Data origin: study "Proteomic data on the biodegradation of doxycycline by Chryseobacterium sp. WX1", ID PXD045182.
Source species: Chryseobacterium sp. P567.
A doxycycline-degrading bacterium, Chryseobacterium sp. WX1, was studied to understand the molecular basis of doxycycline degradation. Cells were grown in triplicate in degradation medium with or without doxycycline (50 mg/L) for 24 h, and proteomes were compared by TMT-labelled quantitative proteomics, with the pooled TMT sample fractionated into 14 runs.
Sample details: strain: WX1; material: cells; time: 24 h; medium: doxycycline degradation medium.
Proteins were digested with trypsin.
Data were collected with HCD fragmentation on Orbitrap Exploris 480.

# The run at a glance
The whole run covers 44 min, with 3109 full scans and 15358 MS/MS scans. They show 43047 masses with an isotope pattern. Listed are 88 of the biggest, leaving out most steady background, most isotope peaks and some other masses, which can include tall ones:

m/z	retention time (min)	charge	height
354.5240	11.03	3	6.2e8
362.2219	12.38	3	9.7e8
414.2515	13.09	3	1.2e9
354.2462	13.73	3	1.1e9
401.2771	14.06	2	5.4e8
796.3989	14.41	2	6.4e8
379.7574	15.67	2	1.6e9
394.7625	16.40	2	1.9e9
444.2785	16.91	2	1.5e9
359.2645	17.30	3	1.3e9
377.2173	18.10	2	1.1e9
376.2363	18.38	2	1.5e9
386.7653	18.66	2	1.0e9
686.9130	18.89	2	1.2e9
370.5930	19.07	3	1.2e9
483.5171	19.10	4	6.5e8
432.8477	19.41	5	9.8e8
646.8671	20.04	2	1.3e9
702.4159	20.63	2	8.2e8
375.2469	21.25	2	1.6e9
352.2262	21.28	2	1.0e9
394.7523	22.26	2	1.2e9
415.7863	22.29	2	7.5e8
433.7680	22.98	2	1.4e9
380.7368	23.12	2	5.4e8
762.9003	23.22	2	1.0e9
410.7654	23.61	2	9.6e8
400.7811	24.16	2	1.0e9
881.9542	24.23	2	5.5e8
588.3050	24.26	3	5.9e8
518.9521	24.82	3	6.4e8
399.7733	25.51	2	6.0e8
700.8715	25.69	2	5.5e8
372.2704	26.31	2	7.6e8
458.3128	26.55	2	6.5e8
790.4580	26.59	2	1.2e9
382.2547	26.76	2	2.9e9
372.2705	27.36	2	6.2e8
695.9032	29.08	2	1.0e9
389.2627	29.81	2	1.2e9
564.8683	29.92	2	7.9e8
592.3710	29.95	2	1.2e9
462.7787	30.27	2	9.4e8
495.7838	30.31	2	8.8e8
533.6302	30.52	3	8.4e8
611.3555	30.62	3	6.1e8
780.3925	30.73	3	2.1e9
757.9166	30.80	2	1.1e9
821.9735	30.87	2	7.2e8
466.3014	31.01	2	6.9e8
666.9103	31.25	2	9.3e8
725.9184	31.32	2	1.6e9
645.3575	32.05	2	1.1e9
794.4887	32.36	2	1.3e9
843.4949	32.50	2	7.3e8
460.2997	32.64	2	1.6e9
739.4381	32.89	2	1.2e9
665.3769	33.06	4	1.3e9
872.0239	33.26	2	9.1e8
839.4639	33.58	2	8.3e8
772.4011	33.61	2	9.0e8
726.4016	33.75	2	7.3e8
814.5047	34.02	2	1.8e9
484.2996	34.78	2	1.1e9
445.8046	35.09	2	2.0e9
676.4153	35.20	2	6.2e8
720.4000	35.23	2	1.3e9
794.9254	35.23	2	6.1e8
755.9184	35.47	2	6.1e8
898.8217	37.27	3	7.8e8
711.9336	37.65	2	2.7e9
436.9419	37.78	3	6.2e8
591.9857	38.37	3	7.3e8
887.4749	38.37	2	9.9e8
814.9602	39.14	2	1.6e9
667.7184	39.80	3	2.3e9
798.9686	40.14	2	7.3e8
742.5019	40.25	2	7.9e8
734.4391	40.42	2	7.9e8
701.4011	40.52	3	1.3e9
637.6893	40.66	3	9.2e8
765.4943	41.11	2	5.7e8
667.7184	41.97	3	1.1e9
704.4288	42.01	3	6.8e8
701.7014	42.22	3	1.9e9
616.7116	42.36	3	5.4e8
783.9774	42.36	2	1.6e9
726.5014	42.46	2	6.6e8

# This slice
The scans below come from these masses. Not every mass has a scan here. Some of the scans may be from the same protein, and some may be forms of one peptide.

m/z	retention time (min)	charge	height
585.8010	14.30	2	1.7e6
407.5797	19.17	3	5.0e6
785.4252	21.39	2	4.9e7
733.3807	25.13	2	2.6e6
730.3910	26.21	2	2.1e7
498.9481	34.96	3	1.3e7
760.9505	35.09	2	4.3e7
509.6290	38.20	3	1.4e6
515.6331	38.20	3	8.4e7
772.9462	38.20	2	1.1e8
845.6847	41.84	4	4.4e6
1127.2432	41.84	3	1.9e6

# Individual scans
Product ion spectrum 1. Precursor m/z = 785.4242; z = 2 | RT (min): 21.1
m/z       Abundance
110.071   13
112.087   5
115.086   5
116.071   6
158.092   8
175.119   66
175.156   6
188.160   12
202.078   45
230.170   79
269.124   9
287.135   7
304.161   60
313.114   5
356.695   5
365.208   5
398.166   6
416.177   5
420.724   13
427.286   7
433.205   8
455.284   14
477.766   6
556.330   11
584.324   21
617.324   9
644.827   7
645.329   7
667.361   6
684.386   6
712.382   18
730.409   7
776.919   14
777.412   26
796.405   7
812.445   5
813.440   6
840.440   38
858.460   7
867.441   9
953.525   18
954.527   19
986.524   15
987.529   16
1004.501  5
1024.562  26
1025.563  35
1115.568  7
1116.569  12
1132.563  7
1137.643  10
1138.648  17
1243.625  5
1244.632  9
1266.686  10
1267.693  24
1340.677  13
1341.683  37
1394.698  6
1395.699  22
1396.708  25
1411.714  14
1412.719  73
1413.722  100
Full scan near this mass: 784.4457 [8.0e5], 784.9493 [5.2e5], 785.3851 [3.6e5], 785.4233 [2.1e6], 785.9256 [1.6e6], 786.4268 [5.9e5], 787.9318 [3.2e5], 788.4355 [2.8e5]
Proposed sequence: (+229.16)-PQEQQIAIEER
Confidence in the match: near certain
Fragment annotation: {"tag ion": 230.170, "y1": 175.119, "y2": 304.161, "b5": 840.440, "b7": 1024.562, "b3": 584.324, "b6 13C": 954.527, "b6": 953.525, "b4": 712.382, "y8 13C": 987.529, "y8": 986.524, "b2": 455.284, "precursor-NH3(2+)": 776.919, "a3": 556.330, "b9": 1266.686, "b8": 1137.643, "y5": 617.324, "y1-NH3": 158.092, "y3": 433.205, "y6": 730.409, "a2": 427.286, "y9": 1115.568, "y2-NH3": 287.135, "y7": 858.460, "a4": 684.386, "immonium R-NH3": 112.087, "y10": 1243.625, "a5": 812.445, "y3-NH3": 416.177}

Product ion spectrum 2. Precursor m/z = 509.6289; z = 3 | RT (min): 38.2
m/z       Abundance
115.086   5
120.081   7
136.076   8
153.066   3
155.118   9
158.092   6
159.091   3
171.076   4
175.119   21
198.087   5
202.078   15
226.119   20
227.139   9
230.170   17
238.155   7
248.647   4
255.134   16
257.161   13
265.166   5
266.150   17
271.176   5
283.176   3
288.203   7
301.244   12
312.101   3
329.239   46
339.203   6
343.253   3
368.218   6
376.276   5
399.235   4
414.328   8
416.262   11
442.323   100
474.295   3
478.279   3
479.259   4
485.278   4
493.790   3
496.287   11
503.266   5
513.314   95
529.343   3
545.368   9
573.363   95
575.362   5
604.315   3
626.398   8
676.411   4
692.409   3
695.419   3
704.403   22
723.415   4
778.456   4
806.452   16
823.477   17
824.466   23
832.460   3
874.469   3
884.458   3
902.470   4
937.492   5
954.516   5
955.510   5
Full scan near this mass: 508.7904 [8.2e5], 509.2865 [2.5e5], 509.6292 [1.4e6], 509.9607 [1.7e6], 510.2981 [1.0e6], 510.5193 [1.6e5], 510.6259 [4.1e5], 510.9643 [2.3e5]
Proposed sequence: (+229.16)-VIMMQS(-18.01)LPQIR
Confidence in the match: very likely
Fragment annotation: {"b2": 442.323, "y4": 513.314, "b3": 573.363, "b1": 329.239, "b4": 704.403, "y1": 175.119, "internal-PQ": 226.119, "y7": 823.477, "tag ion": 230.170, "y7-NH3": 806.452, "y4(2+)": 257.161, "a1": 301.244, "y3": 416.262, "y4-NH3": 496.287, "a3": 545.368, "a2": 414.328, "y5": 626.398, "y2": 288.203, "internal-LPQ": 339.203, "y1-NH3": 158.092, "y8-NH3": 937.492, "y2-NH3": 271.176, "y8": 954.516, "internal-QS(-18.01)": 198.087, "a4": 676.411, "y4-NH3(2+)": 248.647, "y3-NH3": 399.235, "b5": 832.460, "b6-NH3": 884.458, "y6": 695.419}

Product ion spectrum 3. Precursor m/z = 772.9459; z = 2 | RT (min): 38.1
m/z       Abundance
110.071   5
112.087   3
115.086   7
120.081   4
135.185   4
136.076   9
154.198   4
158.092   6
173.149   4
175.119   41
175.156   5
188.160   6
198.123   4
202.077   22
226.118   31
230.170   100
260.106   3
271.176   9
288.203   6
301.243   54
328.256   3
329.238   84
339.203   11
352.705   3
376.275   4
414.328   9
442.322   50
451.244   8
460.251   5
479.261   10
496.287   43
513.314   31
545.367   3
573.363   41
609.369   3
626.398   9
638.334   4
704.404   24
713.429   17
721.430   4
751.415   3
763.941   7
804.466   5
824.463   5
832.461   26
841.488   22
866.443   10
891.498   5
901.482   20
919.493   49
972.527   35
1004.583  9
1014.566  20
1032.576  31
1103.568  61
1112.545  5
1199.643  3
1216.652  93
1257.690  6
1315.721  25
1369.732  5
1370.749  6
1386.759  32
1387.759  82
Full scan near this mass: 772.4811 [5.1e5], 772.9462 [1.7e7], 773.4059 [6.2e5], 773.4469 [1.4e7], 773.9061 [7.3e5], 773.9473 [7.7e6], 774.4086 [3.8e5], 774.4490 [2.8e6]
Compared with scan 2, the neutral mass is about 18.01 Da heavier. The peaks in common include that scan's b2, b3, b4, b5, y1, y2, y4 and y5. Shifted by that mass: that scan's y6 to 713.429, y7 to 841.488, y8 to 972.527.
Proposed sequence: (+229.16)-VIMMQSLPQIR
Confidence in the match: near certain
Fragment annotation: {"tag ion": 230.170, "y10": 1216.652, "b1": 329.238, "y9": 1103.568, "a1": 301.243, "b2": 442.322, "b6": 919.493, "y4-NH3": 496.287, "b3": 573.363, "y1": 175.119, "y8": 972.527, "internal-PQ": 226.118, "b7": 1032.576, "y4": 513.314, "b5": 832.461, "b4": 704.404, "y7": 841.488, "b6-H2O": 901.482, "b7-H2O": 1014.566, "y6": 713.429, "internal-LPQ": 339.203, "a2": 414.328, "y2-NH3": 271.176, "y5": 626.398, "a7": 1004.583, "precursor-H2O(2+)": 763.941, "b9": 1257.690, "y2": 288.203, "y1-NH3": 158.092, "a5": 804.466, "a6": 891.498, "y7-NH3": 824.463, "internal-PQ-CO": 198.123, "a3": 545.367, "immonium R-NH3": 112.087, "internal-MQ": 260.106, "y5-NH3": 609.369}

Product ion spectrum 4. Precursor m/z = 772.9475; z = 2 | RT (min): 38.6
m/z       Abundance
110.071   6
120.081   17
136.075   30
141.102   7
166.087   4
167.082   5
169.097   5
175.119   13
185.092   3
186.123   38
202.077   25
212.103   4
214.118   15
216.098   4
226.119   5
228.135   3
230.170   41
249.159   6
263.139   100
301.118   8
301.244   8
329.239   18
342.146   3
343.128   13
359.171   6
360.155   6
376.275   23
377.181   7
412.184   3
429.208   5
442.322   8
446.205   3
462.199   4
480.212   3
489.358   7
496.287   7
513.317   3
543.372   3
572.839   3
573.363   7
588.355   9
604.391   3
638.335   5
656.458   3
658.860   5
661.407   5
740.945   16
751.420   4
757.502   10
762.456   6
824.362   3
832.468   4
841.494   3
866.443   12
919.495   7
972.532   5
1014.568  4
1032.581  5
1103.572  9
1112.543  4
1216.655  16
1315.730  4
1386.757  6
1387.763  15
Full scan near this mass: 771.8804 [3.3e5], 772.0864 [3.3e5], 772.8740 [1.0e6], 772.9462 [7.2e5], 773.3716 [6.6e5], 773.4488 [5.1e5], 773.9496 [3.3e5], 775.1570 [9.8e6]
Same precursor as scan 3. Recurring here: scan 3's b6, b7, y1, y4, y7, y8, y9 and y10.
Proposed sequence: (+229.16)-VIMMQSLPQIR
Confidence in the match: near certain
Fragment annotation: {"tag ion": 230.170, "b1": 329.239, "y10": 1216.655, "y1": 175.119, "y9": 1103.572, "b2": 442.322, "a1": 301.244, "b6": 919.495, "b3": 573.363, "y4-NH3": 496.287, "y8": 972.532, "b7": 1032.581, "b7-H2O": 1014.568, "b5": 832.468, "y4": 513.317, "y7": 841.494}

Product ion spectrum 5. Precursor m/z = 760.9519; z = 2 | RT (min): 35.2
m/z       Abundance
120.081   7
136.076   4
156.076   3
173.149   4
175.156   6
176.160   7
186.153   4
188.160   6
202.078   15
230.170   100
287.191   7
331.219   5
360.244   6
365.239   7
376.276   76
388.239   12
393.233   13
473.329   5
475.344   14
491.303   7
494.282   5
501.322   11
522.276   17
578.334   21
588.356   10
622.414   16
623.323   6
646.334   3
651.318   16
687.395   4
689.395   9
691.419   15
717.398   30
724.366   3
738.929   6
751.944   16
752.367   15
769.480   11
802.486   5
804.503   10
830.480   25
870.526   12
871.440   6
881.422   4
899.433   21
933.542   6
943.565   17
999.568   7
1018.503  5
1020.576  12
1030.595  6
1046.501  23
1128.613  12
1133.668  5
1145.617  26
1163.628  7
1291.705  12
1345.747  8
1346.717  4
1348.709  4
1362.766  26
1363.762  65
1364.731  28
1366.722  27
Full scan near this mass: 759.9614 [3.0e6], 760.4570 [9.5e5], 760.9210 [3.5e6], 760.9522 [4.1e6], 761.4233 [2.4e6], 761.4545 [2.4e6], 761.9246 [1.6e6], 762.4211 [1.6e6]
Proposed sequence: (+229.16)-GTLSEIISDK(+229.16)
Confidence in the match: near certain
Fragment annotation: {"tag ion": 230.170, "y1": 376.276, "b5": 717.398, "b9": 1145.617, "b6": 830.480, "y3": 578.334, "b7": 943.565, "precursor-H2O(2+)": 751.944, "y4": 691.419, "b2": 388.239, "y7": 1020.576, "b3": 501.322, "y5": 804.503, "b4": 588.356, "b1": 287.191, "y2": 491.303, "b8": 1030.595, "y6": 933.542, "a2": 360.244, "a3": 473.329, "y8": 1133.668, "a6": 802.486}

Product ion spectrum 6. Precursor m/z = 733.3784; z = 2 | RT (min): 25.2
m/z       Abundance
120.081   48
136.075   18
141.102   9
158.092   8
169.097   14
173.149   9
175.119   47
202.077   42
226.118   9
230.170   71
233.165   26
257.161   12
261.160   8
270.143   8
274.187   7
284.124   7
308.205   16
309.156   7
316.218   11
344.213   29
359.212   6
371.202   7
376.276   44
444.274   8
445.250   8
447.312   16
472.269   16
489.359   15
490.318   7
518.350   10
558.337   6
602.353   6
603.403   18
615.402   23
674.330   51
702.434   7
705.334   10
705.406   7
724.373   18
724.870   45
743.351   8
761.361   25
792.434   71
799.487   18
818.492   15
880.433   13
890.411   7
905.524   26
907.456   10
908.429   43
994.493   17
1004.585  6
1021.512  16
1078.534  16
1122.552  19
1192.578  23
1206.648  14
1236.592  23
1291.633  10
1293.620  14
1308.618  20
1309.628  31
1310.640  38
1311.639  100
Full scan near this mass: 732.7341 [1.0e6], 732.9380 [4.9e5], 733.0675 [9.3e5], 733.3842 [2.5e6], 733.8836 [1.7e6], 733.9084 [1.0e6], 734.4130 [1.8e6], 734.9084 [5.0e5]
Proposed sequence: (+229.16)-NQSDSFLGNVR
Confidence in the match: very likely
Fragment annotation: {"y7": 792.434, "tag ion": 230.170, "b4": 674.330, "immonium F": 120.081, "y1": 175.119, "precursor-NH3(2+)": 724.870, "b6": 908.429, "b1": 344.213, "internal-FL-CO": 233.165, "b5": 761.361, "b9": 1192.578, "y10": 1122.552, "precursor-H2O(2+)": 724.373, "y9": 994.493, "b7": 1021.512, "b2": 472.269, "b8": 1078.534, "a6": 880.433, "y2-NH3": 257.161, "a1": 316.218, "y8": 907.456, "a2": 444.274, "y4": 445.250, "b5-H2O": 743.351, "y1-NH3": 158.092, "internal-FL": 261.160, "y2": 274.187, "y3-NH3": 371.202, "y6": 705.406, "b6-H2O": 890.411, "y5": 558.337}

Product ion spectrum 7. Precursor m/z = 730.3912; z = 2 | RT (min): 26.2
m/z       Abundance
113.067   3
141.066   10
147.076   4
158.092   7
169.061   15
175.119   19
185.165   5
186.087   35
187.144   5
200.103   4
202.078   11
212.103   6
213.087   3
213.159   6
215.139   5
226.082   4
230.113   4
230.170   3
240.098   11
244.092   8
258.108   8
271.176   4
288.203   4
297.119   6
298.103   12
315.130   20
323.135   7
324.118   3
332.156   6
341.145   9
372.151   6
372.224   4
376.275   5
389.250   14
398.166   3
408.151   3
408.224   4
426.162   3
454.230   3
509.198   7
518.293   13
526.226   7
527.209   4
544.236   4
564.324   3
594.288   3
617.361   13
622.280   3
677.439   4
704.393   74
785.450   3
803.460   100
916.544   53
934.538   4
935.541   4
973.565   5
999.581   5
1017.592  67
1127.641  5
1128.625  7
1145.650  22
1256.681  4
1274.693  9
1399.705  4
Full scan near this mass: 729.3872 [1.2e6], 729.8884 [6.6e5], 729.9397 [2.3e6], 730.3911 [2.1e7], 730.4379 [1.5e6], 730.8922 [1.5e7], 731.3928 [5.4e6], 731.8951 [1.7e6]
Proposed sequence: ANEQTIVSVETLR
Confidence in the match: near certain
Fragment annotation: {"y7": 803.460, "y6": 704.393, "y9": 1017.592, "y8": 916.544, "b2": 186.087, "y10": 1145.650, "b3": 315.130, "y1": 175.119, "b2-NH3": 169.061, "y3": 389.250, "y4": 518.293, "y5": 617.361, "b3-NH3": 298.103, "internal-EQ-H2O": 240.098, "y11": 1274.693, "internal-NE": 244.092, "internal-EQ": 258.108, "y10-NH3": 1128.625, "a2": 158.092, "b5-H2O": 526.226, "internal-QT-H2O": 212.103, "b3-H2O": 297.119, "internal-IV": 213.159, "internal-NEQ": 372.151, "internal-TI-CO": 187.144, "internal-TI": 215.139, "y10-H2O": 1127.641, "y9-H2O": 999.581, "internal-IV-CO": 185.165, "b5": 544.236, "internal-QT": 230.113, "internal-NE-H2O": 226.082, "b5-NH3": 527.209, "y3-NH3": 372.224, "y11-H2O": 1256.681, "y2": 288.203, "y2-NH3": 271.176, "b4-NH3": 426.162, "y7-H2O": 785.450, "y10-H2O(2+)": 564.324}

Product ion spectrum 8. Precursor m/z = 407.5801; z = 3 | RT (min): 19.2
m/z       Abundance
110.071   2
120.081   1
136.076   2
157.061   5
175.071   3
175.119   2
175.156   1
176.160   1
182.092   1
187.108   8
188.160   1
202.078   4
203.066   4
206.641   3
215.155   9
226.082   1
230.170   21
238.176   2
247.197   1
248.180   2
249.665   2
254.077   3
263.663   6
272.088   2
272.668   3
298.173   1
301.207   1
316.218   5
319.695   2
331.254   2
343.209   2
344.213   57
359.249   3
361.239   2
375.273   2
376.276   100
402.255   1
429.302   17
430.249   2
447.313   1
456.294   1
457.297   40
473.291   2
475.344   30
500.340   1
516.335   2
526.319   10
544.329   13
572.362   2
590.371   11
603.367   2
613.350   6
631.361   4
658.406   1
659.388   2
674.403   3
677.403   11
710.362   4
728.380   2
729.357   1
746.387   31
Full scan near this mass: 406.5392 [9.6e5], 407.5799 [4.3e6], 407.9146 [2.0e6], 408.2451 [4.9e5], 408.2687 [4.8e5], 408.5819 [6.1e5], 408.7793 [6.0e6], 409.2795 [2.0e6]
Proposed sequence: (+229.16)-NISSDVK(+229.16)
Confidence in the match: very likely
Fragment annotation: {"y1": 376.276, "b1": 344.213, "b2": 457.297, "b5": 746.387, "y2": 475.344, "tag ion": 230.170, "a2": 429.302, "b3": 544.329, "y3": 590.371, "y4": 677.403, "b3-H2O": 526.319, "b4-H2O": 613.350, "internal-SS-H2O": 157.061, "a1": 316.218, "internal-SD": 203.066, "b4": 631.361, "internal-SS": 175.071, "y1-NH3": 359.249, "a4": 603.367, "y4-H2O": 659.388, "b5-H2O": 728.380, "a3": 516.335, "y2(2+)": 238.176, "y3-H2O": 572.362, "b5-NH3": 729.357}

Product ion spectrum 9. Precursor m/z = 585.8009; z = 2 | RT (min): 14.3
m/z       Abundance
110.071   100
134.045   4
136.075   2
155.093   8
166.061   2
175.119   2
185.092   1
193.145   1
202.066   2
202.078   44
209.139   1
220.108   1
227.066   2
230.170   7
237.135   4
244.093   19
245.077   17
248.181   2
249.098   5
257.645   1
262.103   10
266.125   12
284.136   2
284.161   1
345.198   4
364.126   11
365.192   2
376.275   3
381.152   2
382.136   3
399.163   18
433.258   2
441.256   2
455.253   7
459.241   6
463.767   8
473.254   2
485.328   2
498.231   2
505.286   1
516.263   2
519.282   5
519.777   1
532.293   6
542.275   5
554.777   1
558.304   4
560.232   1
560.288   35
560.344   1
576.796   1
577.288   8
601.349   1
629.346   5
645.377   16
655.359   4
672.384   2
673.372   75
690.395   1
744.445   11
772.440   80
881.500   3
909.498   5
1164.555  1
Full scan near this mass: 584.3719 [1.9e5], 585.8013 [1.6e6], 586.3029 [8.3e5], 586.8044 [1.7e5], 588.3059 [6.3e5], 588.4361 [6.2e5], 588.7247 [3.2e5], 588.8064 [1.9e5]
Proposed sequence: none found

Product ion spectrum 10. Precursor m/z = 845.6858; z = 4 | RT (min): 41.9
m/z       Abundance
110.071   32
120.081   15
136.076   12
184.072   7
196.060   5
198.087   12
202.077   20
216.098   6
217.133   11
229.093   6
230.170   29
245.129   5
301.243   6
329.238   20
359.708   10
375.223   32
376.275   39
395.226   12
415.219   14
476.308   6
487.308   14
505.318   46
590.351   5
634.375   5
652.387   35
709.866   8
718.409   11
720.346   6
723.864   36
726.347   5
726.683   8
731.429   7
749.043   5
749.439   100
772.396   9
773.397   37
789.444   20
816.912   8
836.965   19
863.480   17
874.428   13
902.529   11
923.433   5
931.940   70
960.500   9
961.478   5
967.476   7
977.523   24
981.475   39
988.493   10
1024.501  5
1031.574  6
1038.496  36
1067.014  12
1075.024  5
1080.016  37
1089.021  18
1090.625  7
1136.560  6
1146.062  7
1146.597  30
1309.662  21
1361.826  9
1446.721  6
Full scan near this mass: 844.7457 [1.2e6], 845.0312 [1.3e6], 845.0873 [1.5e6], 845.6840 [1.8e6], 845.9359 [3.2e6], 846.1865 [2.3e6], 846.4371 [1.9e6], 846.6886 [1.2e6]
Proposed sequence: (+229.16)-VFNQAIEDYHVSDDVNTLINNPFEK(+229.16)
Confidence in the match: near certain
Fragment annotation: {"y4": 749.439, "b14(2+)": 931.940, "y2": 505.318, "b15(2+)": 981.475, "y1": 376.275, "b17-H2O(2+)": 1080.016, "b11(2+)": 773.397, "b10(2+)": 723.864, "b16(2+)": 1038.496, "y3": 652.387, "immonium H": 110.071, "y4(2+)": 375.223, "b8": 1146.597, "tag ion": 230.170, "y6": 977.523, "b9": 1309.662, "b5": 789.444, "b1": 329.238, "b17(2+)": 1089.021, "y5": 863.480, "immonium F": 120.081, "y2-H2O": 487.308, "b13(2+)": 874.428, "immonium Y": 136.076, "internal-NT-H2O": 198.087, "internal-PF-CO": 217.133, "b4": 718.409, "b6": 902.529, "y6-NH3": 960.500, "b12(2+)": 816.912, "y4-H2O": 731.429, "a1": 301.243, "b2": 476.308, "b10": 1446.721, "b7": 1031.574, "internal-NT": 216.098, "internal-NN": 229.093, "b18-H2O(2+)": 1136.560, "internal-PF": 245.129, "b14-NH3(2+)": 923.433, "y3-H2O": 634.375, "b3": 590.351}

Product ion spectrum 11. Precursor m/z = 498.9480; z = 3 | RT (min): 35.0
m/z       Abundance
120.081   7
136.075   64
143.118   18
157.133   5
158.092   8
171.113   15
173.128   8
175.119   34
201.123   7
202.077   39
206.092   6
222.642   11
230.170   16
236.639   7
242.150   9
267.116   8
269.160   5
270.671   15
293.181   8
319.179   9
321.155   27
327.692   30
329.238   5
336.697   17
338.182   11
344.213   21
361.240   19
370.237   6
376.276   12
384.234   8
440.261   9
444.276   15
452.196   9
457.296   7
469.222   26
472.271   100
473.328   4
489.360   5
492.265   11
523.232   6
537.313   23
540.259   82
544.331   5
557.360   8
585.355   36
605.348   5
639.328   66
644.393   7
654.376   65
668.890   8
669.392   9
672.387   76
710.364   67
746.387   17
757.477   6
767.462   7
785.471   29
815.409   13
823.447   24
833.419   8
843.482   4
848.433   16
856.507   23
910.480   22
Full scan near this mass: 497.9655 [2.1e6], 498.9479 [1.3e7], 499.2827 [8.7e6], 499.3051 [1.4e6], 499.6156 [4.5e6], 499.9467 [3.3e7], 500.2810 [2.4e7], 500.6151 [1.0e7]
Proposed sequence: (+229.16)-NQLSLAVAMYR
Confidence in the match: near certain
Fragment annotation: {"b2": 472.271, "y4": 540.259, "b4": 672.387, "y6": 710.364, "y5": 639.328, "b4-H2O": 654.376, "immonium Y": 136.075, "b3": 585.355, "y1": 175.119, "b5": 785.471, "y2-NH3": 321.155, "y3": 469.222, "y7": 823.447, "b6": 856.507, "y8": 910.480, "b1": 344.213, "internal-AV-CO": 143.118, "tag ion": 230.170, "a2": 444.276, "internal-AV": 171.113, "y2": 338.182, "internal-QL": 242.150, "y3-NH3": 452.196, "internal-LS-CO": 173.128, "a3": 557.360, "y1-NH3": 158.092, "b5-H2O": 767.462, "a4": 644.393, "internal-LS": 201.123, "y4-NH3": 523.232, "a5": 757.477}

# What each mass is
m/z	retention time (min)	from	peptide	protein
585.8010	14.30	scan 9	no label	-
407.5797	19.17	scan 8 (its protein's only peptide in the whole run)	(+229.16)-NISSDVK(+229.16)	Isoprenyl transferase (A0A411DNU1) (rests on one peptide)
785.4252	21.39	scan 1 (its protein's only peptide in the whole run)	(+229.16)-PQEQQIAIEER	Crp/Fnr family transcriptional regulator (A0A411DP00) (rests on one peptide)
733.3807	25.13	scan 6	(+229.16)-NQSDSFLGNVR	Toxic anion resistance protein (A0A411DU48)
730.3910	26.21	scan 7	ANEQTIVSVETLR	Toxic anion resistance protein (A0A411DU48)
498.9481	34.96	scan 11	(+229.16)-NQLSLAVAMYR	Toxic anion resistance protein (A0A411DU48)
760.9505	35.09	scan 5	(+229.16)-GTLSEIISDK(+229.16)	metN
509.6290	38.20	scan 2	(+229.16)-VIMMQS(-18.01)LPQIR	Toxic anion resistance protein (A0A411DU48)
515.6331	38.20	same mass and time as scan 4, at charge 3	(+229.16)-VIMMQSLPQIR	Toxic anion resistance protein (A0A411DU48)
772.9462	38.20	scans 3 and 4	(+229.16)-VIMMQSLPQIR	Toxic anion resistance protein (A0A411DU48)
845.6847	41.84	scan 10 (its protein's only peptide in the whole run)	(+229.16)-VFNQAIEDYHVSDDVNTLINNPFEK(+229.16)	DUF4254 domain-containing protein (A0A411DSK4) (rests on one peptide)
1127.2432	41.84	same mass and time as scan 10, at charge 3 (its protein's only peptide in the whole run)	(+229.16)-VFNQAIEDYHVSDDVNTLINNPFEK(+229.16)	DUF4254 domain-containing protein (A0A411DSK4) (rests on one peptide)

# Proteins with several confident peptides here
- Scans 2, 3, 4, 6, 7 and 11: 4 peptides of Toxic anion resistance protein (EU348_14695, A0A411DU48, Chryseobacterium indologenes). These scans cover residues 66-76, 228-238, 264-274 and 310-322 of its 366 residues.